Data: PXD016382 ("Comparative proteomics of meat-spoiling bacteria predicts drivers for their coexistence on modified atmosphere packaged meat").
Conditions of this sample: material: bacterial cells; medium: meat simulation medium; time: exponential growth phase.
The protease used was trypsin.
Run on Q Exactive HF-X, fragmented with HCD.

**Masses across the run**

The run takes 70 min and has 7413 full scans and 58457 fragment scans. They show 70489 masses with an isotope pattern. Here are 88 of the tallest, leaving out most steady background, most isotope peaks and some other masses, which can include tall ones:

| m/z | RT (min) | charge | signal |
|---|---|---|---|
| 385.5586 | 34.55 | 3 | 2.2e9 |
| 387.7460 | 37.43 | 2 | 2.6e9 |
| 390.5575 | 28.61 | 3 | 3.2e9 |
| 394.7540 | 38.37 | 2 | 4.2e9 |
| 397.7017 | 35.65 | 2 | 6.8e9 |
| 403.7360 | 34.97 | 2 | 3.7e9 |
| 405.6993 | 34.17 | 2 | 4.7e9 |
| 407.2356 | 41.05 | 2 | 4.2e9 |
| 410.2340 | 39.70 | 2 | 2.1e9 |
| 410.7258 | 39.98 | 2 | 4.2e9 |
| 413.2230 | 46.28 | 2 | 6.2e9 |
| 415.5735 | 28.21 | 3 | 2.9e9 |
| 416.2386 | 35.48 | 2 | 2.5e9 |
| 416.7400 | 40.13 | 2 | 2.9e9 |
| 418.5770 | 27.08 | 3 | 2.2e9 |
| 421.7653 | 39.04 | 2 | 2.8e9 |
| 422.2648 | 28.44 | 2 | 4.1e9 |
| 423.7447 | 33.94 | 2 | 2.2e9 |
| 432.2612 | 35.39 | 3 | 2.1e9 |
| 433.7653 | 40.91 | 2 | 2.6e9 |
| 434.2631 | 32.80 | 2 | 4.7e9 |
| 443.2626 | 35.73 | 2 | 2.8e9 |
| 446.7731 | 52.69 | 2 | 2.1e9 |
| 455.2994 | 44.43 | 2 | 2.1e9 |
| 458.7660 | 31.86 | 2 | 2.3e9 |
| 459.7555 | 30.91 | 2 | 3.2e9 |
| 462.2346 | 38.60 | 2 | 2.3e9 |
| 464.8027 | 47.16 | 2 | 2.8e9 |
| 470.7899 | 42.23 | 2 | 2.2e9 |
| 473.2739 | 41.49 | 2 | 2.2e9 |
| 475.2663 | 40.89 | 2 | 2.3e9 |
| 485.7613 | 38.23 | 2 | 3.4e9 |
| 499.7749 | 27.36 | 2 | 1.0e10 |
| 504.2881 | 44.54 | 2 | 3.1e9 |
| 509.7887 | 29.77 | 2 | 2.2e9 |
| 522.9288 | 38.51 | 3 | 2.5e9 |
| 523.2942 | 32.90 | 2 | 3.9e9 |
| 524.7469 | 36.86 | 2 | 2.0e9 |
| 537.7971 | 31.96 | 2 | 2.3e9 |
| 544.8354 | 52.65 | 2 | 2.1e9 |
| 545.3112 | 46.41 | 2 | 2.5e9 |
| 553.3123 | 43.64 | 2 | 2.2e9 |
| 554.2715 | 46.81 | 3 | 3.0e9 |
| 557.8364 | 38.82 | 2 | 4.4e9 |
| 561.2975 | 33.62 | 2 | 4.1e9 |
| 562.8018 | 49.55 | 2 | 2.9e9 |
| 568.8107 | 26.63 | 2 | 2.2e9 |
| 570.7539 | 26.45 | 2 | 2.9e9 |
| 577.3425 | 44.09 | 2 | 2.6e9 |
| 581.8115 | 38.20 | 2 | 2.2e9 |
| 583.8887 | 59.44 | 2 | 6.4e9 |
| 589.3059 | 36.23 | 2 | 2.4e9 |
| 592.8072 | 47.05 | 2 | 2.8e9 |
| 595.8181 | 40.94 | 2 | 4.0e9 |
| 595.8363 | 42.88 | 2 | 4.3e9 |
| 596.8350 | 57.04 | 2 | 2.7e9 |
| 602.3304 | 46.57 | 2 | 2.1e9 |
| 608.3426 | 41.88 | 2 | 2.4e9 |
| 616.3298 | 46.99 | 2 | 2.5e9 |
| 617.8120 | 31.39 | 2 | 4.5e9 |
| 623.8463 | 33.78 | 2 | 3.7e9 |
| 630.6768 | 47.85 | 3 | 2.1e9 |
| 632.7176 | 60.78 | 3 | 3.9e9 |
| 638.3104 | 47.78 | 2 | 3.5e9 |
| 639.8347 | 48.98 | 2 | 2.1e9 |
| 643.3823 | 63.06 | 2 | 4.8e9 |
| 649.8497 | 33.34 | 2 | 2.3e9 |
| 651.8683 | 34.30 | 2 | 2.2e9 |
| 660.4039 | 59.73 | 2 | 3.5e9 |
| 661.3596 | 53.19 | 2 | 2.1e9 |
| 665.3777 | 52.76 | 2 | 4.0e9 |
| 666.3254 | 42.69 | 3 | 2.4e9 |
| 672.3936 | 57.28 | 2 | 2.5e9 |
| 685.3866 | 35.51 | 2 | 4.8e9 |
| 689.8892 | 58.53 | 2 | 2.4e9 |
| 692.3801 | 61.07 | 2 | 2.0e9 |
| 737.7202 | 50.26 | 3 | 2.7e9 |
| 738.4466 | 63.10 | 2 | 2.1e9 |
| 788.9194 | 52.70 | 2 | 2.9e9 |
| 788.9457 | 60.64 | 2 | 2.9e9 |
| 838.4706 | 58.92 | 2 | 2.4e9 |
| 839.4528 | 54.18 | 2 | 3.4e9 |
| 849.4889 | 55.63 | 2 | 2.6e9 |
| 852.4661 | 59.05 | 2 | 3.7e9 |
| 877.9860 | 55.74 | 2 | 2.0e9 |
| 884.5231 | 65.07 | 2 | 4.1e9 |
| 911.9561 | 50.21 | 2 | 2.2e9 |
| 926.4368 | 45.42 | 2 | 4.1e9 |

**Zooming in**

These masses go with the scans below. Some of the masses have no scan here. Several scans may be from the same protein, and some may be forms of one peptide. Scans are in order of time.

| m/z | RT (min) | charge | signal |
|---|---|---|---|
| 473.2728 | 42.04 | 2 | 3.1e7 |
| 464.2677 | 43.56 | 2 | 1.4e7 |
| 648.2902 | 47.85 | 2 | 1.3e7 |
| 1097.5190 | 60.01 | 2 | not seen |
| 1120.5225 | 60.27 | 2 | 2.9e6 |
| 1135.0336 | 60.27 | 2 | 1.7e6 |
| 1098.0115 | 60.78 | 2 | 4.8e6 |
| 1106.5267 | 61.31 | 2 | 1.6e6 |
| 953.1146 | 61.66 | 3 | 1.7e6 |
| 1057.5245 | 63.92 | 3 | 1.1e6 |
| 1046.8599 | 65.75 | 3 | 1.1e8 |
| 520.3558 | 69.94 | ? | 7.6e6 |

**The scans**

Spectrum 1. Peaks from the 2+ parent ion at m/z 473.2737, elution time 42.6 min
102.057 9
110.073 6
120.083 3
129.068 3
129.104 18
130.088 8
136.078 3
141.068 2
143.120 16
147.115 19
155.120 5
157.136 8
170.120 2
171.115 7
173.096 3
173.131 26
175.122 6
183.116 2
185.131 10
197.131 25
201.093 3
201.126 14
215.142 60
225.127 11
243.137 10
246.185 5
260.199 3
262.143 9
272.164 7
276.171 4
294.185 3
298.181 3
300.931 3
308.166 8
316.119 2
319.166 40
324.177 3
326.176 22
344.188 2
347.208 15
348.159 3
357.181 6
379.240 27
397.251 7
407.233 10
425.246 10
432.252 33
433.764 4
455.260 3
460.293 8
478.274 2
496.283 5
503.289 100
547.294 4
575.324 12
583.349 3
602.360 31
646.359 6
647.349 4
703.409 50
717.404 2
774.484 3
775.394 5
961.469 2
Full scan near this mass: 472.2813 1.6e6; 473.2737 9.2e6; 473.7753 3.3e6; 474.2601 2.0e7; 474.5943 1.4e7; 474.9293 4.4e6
Peptide: ELTVALGDK (confidence 0.99)
Peak assignments:
147.115 → y1 +K
262.143 → y2 +D
319.166 → y3 +G
432.252 → y4 +L
503.289 → y5 +A
602.360 → y6 +V
703.409 → y7 +T
243.137 → b2 +EL
344.188 → b3 +T
129.104 → y1-H2O
130.088 → y1-NH3
225.127 → b2-H2O
326.176 → b3-H2O
425.246 → b4-H2O
496.283 → b5-H2O
102.057 → a1
215.142 → a2
143.120 → internal-VA-CO
157.136 → internal-AL-CO
171.115 → internal-VA
173.131 → internal-TV-CO
183.116 → internal-TV-H2O
185.131 → internal-AL
201.126 → internal-TV
272.164 → internal-TVA
357.181 → internal-ALGD
Probably co-isolated: AKFEAVAEDIATR (3+), giving y1 175.122, y2 276.171, y3 347.208, y4 460.293, b5 547.294, y5 575.324, b7 717.404

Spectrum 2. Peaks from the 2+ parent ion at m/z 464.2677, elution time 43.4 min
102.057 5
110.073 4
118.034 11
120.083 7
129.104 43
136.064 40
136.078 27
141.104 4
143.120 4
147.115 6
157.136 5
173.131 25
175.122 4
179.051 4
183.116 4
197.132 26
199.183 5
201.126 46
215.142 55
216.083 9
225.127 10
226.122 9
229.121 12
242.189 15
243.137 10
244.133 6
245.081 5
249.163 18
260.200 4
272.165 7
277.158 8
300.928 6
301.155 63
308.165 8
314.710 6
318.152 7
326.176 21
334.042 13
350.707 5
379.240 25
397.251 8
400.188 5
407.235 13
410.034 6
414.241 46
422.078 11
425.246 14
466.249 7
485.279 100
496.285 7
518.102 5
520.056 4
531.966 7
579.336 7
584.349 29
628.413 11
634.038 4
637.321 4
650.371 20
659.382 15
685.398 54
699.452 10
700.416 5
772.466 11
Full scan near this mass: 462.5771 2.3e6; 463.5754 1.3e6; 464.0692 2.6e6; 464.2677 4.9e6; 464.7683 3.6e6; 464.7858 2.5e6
Compared with scan 1, the neutral mass is about 18.01 Da lighter. The peaks in common include that scan's b2 and y1. Shifted by that mass: that scan's y2 to 244.133, y3 to 301.155, y4 to 414.241, y5 to 485.279, y6 to 584.349.
Peptide: ELTVALGD(-h2o)K (confidence 0.90)
Peak assignments:
147.115 → y1 +K
244.133 → y2 +D(-h2o)
301.155 → y3 +G
414.241 → y4 +L
485.279 → y5 +A
584.349 → y6 +V
685.398 → y7 +T
243.137 → b2 +EL
129.104 → y1-H2O
226.122 → y2-H2O
225.127 → b2-H2O
326.176 → b3-H2O
425.246 → b4-H2O
496.285 → b5-H2O
102.057 → a1
215.142 → a2
173.131 → internal-TV-CO
183.116 → internal-TV-H2O
201.126 → internal-TV
272.165 → internal-TVA

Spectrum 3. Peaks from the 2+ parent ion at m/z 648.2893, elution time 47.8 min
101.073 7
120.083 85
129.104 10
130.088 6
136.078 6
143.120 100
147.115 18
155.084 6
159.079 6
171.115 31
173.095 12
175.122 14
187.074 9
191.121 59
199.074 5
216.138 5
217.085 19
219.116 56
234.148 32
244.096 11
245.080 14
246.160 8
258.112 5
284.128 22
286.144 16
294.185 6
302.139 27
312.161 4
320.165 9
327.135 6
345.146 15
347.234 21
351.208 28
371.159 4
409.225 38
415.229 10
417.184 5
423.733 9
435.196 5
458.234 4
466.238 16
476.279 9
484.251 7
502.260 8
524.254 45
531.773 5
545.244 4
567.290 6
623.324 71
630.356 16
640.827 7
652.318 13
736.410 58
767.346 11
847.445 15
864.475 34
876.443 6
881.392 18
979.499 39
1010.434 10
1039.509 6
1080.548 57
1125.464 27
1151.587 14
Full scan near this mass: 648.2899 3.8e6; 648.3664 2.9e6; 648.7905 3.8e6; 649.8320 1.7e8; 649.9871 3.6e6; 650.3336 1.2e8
Peptide: GLDENDWDGFK (confidence 0.99)
Peak assignments:
147.115 → y1 +K
294.185 → y2 +F
351.208 → y3 +G
466.238 → y4 +D
652.318 → y5 +W
767.346 → y6 +D
881.392 → y7 +N
1010.434 → y8 +E
1125.464 → y9 +D
171.115 → b2 +GL
286.144 → b3 +D
129.104 → y1-H2O
130.088 → y1-NH3
143.120 → a2
120.083 → imm. F

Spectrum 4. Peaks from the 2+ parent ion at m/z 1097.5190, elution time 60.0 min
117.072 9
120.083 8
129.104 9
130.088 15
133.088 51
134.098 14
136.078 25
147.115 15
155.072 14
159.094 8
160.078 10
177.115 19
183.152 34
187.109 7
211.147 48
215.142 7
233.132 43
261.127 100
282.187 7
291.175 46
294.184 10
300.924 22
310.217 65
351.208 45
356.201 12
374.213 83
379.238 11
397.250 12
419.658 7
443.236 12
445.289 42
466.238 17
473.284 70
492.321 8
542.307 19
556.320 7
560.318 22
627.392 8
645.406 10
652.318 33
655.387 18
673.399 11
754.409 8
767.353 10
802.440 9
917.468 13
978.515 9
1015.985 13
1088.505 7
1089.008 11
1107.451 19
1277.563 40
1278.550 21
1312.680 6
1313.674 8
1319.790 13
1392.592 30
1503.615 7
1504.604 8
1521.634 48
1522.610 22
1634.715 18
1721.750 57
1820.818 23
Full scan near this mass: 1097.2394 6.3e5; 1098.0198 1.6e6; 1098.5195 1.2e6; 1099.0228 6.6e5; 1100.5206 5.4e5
Compared with scan 3, the neutral mass is about 898.46 Da heavier. Recurring here: scan 3's y1, y2, y3, y4, y5 and y6.
Peptide: YPIVSIEDGLD(-h2o)ENDWDGFK (confidence 0.55); or YPIVSIEDGLDE(-h2o)NDWDGFK (confidence 0.25); or YPIVSIEDGLDEND(-h2o)WDGFK (confidence 0.10)
The peaks do not settle the modification site.
Peak assignments, assuming the first:
147.115 → y1 +K
294.184 → y2 +F
351.208 → y3 +G
466.238 → y4 +D
652.318 → y5 +W
767.353 → y6 +D
1107.451 → y9 +D(-h2o)EN
1277.563 → y11 +GL
1392.592 → y12 +D
1521.634 → y13 +E
1634.715 → y14 +I
1721.750 → y15 +S
1820.818 → y16 +V
1015.985 → y18^2 +PI
261.127 → b2 +YP
374.213 → b3 +I
473.284 → b4 +V
560.318 → b5 +S
673.399 → b6 +I
802.440 → b7 +E
917.468 → b8 +D
129.104 → y1-H2O
130.088 → y1-NH3
1503.615 → y13-H2O
1504.604 → y13-NH3
356.201 → b3-H2O
542.307 → b5-H2O
655.387 → b6-H2O
233.132 → a2
445.289 → a4
645.406 → a6
1088.505 → parent-H2O^2
1089.008 → parent-NH3^2
183.152 → internal-PI-CO
187.109 → internal-VS
211.147 → internal-PI
310.217 → internal-PIV
397.250 → internal-PIVS
120.083 → imm. F
136.078 → imm. Y
159.094 → imm. W

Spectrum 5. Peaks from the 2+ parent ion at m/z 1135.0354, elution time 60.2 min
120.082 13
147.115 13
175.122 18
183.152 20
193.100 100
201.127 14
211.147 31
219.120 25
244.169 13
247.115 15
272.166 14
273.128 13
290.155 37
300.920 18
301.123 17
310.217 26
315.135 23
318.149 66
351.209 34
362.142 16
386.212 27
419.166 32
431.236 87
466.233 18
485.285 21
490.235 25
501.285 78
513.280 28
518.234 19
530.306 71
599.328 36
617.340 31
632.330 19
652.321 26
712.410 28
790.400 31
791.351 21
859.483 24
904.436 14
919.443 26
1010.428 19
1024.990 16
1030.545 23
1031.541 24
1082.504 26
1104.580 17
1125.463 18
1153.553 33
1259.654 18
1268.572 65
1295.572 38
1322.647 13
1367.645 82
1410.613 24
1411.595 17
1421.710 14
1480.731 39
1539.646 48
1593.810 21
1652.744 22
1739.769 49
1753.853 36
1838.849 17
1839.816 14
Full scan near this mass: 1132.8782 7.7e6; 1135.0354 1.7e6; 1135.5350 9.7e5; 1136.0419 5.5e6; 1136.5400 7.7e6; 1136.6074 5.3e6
Compared with scan 3, this peptide measures about 973.49 Da heavier. Shared peaks include that scan's y1, y3, y4, y5, y8 and y9.
Peptide: (cam)-YPIVSIEDGLDENDWDGFK (confidence 0.80); or other (confidence 0.20)
Peak assignments:
147.115 → y1 +K
351.209 → y3 +GF
466.233 → y4 +D
652.321 → y5 +W
1010.428 → y8 +END
1125.463 → y9 +D
1295.572 → y11 +GL
1410.613 → y12 +D
1539.646 → y13 +E
1652.744 → y14 +I
1739.769 → y15 +S
1838.849 → y16 +V
1024.990 → y18^2 +PI
318.149 → b2 +(cam)-YP
431.236 → b3 +I
530.306 → b4 +V
617.340 → b5 +S
599.328 → b5-H2O
712.410 → b6-H2O
193.100 → a1
290.155 → a2
310.217 → internal-PIV
120.082 → imm. F

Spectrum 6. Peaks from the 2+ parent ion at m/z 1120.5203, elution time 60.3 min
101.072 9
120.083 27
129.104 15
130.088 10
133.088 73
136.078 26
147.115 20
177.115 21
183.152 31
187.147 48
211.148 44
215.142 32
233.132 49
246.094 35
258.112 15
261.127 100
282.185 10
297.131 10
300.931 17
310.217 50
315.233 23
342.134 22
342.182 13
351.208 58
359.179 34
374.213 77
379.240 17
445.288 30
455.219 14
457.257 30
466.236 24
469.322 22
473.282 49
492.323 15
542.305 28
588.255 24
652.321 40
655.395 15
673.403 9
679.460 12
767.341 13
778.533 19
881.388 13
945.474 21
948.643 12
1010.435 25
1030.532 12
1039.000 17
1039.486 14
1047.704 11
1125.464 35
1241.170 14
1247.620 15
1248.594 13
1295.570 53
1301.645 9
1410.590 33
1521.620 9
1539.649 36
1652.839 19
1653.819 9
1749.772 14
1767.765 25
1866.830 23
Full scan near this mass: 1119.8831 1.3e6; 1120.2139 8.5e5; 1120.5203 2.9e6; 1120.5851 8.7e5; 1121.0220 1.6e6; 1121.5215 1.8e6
Relative to scan 3, this peptide measures about 944.46 Da heavier. Recurring here: that scan's y1, y3, y4, y5, y6, y7, y8 and y9.
Peptide: YPIVS(fo)IEDGLDENDWDGFK (confidence 0.50); or other (confidence 0.50)
Peak assignments:
147.115 → y1 +K
351.208 → y3 +GF
466.236 → y4 +D
652.321 → y5 +W
767.341 → y6 +D
881.388 → y7 +N
1010.435 → y8 +E
1125.464 → y9 +D
1295.570 → y11 +GL
1410.590 → y12 +D
1539.649 → y13 +E
1767.765 → y15 +S(fo)I
1866.830 → y16 +V
261.127 → b2 +YP
374.213 → b3 +I
473.282 → b4 +V
945.474 → b8
129.104 → y1-H2O
130.088 → y1-NH3
233.132 → a2
445.288 → a4
183.152 → internal-PI-CO
211.148 → internal-PI
310.217 → internal-PIV
120.083 → imm. F
136.078 → imm. Y

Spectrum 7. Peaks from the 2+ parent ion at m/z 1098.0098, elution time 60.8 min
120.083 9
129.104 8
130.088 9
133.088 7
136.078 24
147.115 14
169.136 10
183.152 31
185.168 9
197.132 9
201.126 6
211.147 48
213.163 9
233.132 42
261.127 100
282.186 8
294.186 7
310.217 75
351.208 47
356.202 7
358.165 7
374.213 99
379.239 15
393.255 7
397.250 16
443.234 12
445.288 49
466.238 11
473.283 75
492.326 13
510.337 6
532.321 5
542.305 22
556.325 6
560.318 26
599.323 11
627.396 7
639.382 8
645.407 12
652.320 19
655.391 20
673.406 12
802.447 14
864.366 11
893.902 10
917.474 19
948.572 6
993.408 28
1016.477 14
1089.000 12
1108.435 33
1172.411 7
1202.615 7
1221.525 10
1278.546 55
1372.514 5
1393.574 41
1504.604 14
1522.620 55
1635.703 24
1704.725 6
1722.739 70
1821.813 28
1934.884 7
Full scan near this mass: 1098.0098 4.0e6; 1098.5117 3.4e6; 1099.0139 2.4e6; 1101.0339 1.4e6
Compared with scan 3, this peptide measures about 899.44 Da heavier. Recurring here: scan 3's y1, y2, y3, y4 and y5.
Peptide: YPIVSIEDGLDEN(-nh3)DWDGFK (confidence 0.75); or other (confidence 0.25)
Peak assignments:
147.115 → y1 +K
294.186 → y2 +F
351.208 → y3 +G
466.238 → y4 +D
652.320 → y5 +W
864.366 → y7 +N(-nh3)D
993.408 → y8 +E
1108.435 → y9 +D
1221.525 → y10 +L
1278.546 → y11 +G
1393.574 → y12 +D
1522.620 → y13 +E
1635.703 → y14 +I
1722.739 → y15 +S
1821.813 → y16 +V
1934.884 → y17 +I
1016.477 → y18^2 +P
261.127 → b2 +YP
374.213 → b3 +I
473.283 → b4 +V
560.318 → b5 +S
673.406 → b6 +I
802.447 → b7 +E
917.474 → b8 +D
1202.615 → b11 +GLD
129.104 → y1-H2O
130.088 → y1-NH3
1504.604 → y13-H2O
1704.725 → y15-H2O
356.202 → b3-H2O
542.305 → b5-H2O
655.391 → b6-H2O
233.132 → a2
445.288 → a4
532.321 → a5
645.407 → a6
1089.000 → parent-H2O^2
183.152 → internal-PI-CO
185.168 → internal-IV-CO
201.126 → internal-SI
211.147 → internal-PI
213.163 → internal-IV
310.217 → internal-PIV
358.165 → internal-IED
397.250 → internal-PIVS
510.337 → internal-PIVSI
639.382 → internal-PIVSIE
120.083 → imm. F
136.078 → imm. Y

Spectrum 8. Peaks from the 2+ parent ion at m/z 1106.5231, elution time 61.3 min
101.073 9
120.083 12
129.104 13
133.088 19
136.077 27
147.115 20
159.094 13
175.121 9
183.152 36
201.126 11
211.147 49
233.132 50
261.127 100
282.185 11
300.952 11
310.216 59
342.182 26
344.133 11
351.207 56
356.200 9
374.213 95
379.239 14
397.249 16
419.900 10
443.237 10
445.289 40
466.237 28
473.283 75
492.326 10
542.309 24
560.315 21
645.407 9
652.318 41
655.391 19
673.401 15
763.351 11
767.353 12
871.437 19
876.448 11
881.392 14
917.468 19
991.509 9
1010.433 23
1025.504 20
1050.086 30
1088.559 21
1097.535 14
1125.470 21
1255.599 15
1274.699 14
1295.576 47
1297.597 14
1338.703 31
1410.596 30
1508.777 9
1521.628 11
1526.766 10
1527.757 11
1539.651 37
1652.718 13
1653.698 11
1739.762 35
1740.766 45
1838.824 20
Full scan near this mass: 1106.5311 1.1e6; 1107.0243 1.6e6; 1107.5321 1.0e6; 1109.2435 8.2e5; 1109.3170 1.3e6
Against scan 3, the neutral mass is about 916.47 Da heavier. The peaks in common include that scan's y1, y3, y4, y5, y6, y7, y8 and y9.
Peptide: YPIVSIEDGLDENDWDGFK (confidence 0.99)
Peak assignments:
147.115 → y1 +K
351.207 → y3 +GF
466.237 → y4 +D
652.318 → y5 +W
767.353 → y6 +D
881.392 → y7 +N
1010.433 → y8 +E
1125.470 → y9 +D
1295.576 → y11 +GL
1410.596 → y12 +D
1539.651 → y13 +E
1652.718 → y14 +I
1739.762 → y15 +S
1838.824 → y16 +V
261.127 → b2 +YP
374.213 → b3 +I
473.283 → b4 +V
560.315 → b5 +S
673.401 → b6 +I
917.468 → b8 +ED
129.104 → y1-H2O
1521.628 → y13-H2O
356.200 → b3-H2O
542.309 → b5-H2O
655.391 → b6-H2O
233.132 → a2
445.289 → a4
645.407 → a6
183.152 → internal-PI-CO
201.126 → internal-SI
211.147 → internal-PI
310.216 → internal-PIV
397.249 → internal-PIVS
120.083 → imm. F
136.077 → imm. Y
159.094 → imm. W
1740.766 → y15 iso1

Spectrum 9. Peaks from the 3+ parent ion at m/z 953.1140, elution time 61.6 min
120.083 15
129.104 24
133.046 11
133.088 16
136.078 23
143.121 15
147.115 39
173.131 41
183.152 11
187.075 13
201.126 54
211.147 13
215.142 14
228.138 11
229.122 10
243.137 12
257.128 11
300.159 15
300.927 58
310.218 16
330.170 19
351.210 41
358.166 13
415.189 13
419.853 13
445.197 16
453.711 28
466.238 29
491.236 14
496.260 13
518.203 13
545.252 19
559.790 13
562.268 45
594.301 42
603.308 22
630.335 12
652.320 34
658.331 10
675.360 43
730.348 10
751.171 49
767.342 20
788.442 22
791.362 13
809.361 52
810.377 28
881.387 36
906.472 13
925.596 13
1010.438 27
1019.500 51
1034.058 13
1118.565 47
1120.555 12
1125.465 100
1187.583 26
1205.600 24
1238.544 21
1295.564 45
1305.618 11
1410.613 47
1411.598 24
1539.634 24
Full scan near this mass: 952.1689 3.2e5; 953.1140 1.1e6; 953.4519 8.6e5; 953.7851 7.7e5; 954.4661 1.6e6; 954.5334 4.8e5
Relative to scan 8, the neutral mass is about 645.29 Da heavier. Recurring here: that scan's y5, y6, y7, y8, y9, y11, y12 and y13. Shifted by that mass: that scan's b3 to 1019.500 (b8 here), b4 to 1118.565 (b9 here), b5 to 1205.600 (b10 here).
Peptide: N(deam)LC(cam)EKYPIVSIEDGLDENDWDGFK (confidence 0.95)
Peak assignments:
147.115 → y1 +K
351.210 → y3 +GF
466.238 → y4 +D
652.320 → y5 +W
767.342 → y6 +D
881.387 → y7 +N
1010.438 → y8 +E
1125.465 → y9 +D
1238.544 → y10 +L
1295.564 → y11 +G
1410.613 → y12 +D
1539.634 → y13 +E
229.122 → b2 +N(deam)L
518.203 → b4 +C(cam)E
809.361 → b6 +KY
453.711 → b7^2 +P
1019.500 → b8 +I
1118.565 → b9 +V
559.790 → b9^2
1205.600 → b10 +S
603.308 → b10^2
129.104 → y1-H2O
791.362 → b6-H2O
445.197 → b7-NH3^2
1187.583 → b10-H2O
594.301 → b10-H2O^2
201.126 → a2
183.152 → internal-PI-CO
211.147 → internal-PI
215.142 → internal-IE-CO
243.137 → internal-IE
310.218 → internal-PIV
330.170 → internal-SIE
358.166 → internal-IED
415.189 → internal-IEDG
120.083 → imm. F
133.046 → imm. C(cam)
136.078 → imm. Y

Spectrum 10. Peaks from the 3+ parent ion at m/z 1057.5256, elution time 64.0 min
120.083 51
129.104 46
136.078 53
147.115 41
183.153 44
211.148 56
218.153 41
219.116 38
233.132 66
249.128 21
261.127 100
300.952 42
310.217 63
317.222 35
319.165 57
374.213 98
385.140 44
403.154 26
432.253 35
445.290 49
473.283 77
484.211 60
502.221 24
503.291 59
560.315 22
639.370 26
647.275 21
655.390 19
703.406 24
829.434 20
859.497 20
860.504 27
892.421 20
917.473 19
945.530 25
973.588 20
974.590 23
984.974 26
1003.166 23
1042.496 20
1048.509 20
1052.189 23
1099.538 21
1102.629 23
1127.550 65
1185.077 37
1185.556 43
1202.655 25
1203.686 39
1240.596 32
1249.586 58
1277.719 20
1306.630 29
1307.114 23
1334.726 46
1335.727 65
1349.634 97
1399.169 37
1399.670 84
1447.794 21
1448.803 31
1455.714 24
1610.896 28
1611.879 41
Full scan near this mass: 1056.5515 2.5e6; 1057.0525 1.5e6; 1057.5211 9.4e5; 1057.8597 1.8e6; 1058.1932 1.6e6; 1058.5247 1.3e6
Against scan 8, the neutral mass is about 958.52 Da heavier. Recurring here: scan 8's b2, b3, b4, b5, b8 and y1.
Peptide: YPIVSIEDGLDENDW(diox)DGFKELTVALGDK (confidence 0.80); or other (confidence 0.20)
Peak assignments:
147.115 → y1 +K
319.165 → y3 +GD
432.253 → y4 +L
503.291 → y5 +A
703.406 → y7 +TV
945.530 → y9 +EL
1277.719 → y12 +GFK
639.370 → y12^2
984.974 → y17^2
1042.496 → y18^2 +D
1127.550 → y20^2 +GL
1185.077 → y21^2 +D
1249.586 → y22^2 +E
1349.634 → y24^2 +SI
1399.169 → y25^2 +V
1455.714 → y26^2 +I
1003.166 → y27^3 +P
261.127 → b2 +YP
374.213 → b3 +I
473.283 → b4 +V
560.315 → b5 +S
917.473 → b8 +IED
129.104 → y1-H2O
1203.686 → y11-NH3
1240.596 → y22-H2O^2
655.390 → b6-H2O
233.132 → a2
445.290 → a4
183.153 → internal-PI-CO
211.148 → internal-PI
310.217 → internal-PIV
120.083 → imm. F
136.078 → imm. Y
1399.670 → y25^2 iso1

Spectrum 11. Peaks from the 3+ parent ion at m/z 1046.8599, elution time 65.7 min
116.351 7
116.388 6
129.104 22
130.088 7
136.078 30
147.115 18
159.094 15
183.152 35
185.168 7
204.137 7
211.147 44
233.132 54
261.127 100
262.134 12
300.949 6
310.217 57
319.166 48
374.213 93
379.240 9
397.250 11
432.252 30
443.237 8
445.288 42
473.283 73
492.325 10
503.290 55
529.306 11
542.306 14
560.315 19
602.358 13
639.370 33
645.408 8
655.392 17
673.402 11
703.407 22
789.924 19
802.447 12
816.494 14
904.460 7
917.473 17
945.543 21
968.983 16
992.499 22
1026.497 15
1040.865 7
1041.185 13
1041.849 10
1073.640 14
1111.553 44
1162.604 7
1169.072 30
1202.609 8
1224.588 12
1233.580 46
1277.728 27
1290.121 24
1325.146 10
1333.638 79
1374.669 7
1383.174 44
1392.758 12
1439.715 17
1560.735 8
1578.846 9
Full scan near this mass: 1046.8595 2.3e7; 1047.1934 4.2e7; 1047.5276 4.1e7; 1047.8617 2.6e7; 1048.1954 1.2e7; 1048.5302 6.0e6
Against scan 8, the neutral mass is about 926.53 Da heavier. Shared peaks include that scan's b2, b3, b4, b5, b6, b8 and y1. Shifted by that mass: scan 8's y3 to 1277.728 (y12 here), y4 to 1392.758 (y13 here), y5 to 1578.846 (y14 here).
Peptide: YPIVSIEDGLDENDWDGFKELTVALGDK (confidence 0.98)
Peak assignments:
147.115 → y1 +K
319.166 → y3 +GD
432.252 → y4 +L
503.290 → y5 +A
602.358 → y6 +V
703.407 → y7 +T
816.494 → y8 +L
945.543 → y9 +E
1073.640 → y10 +K
1277.728 → y12 +GF
639.370 → y12^2
1392.758 → y13 +D
1578.846 → y14 +W
789.924 → y14^2
904.460 → y16^2 +ND
968.983 → y17^2 +E
1026.497 → y18^2 +D
1111.553 → y20^2 +GL
1169.072 → y21^2 +D
1233.580 → y22^2 +E
1290.121 → y23^2 +I
1333.638 → y24^2 +S
1383.174 → y25^2 +V
1439.715 → y26^2 +I
992.499 → y27^3 +P
261.127 → b2 +YP
374.213 → b3 +I
473.283 → b4 +V
560.315 → b5 +S
673.402 → b6 +I
802.447 → b7 +E
917.473 → b8 +D
1202.609 → b11 +GLD
1560.735 → b14 +END
129.104 → y1-H2O
130.088 → y1-NH3
1224.588 → y22-H2O^2
1374.669 → y25-NH3^2
542.306 → b5-H2O
655.392 → b6-H2O
233.132 → a2
445.288 → a4
645.408 → a6
1041.185 → parent-NH3^3
183.152 → internal-PI-CO
211.147 → internal-PI
310.217 → internal-PIV
397.250 → internal-PIVS
136.078 → imm. Y
159.094 → imm. W

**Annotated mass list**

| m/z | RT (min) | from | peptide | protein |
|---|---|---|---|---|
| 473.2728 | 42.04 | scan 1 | ELTVALGDK | eno |
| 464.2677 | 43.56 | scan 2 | ELTVALGD(-h2o)K | eno |
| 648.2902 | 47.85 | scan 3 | GLDENDWDGFK | eno |
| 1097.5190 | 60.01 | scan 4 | YPIVSIEDGLD(-h2o)ENDWDGFK (site uncertain) | eno |
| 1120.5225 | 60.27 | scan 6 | YPIVS(fo)IEDGLDENDWDGFK (uncertain) | eno, if the peptide is right |
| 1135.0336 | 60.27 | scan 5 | (cam)-YPIVSIEDGLDENDWDGFK (uncertain) | eno, if the peptide is right |
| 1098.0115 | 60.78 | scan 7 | YPIVSIEDGLDEN(-nh3)DWDGFK (uncertain) | eno, if the peptide is right |
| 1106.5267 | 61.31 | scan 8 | YPIVSIEDGLDENDWDGFK | eno |
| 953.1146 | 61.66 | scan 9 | N(deam)LC(cam)EKYPIVSIEDGLDENDWDGFK | eno |
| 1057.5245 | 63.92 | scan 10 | YPIVSIEDGLDENDW(diox)DGFKELTVALGDK (uncertain) | eno, if the peptide is right |
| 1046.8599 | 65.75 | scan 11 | YPIVSIEDGLDENDWDGFKELTVALGDK | eno |
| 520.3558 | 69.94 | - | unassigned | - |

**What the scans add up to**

- Scans 1, 2, 3, 4, 8, 9 and 11: 5 peptides of Enolase (eno, A0A1D2K5L8). These scans cover residues 277-309 of its 431 residues. Scans 5, 6, 7 and 10 may belong here too.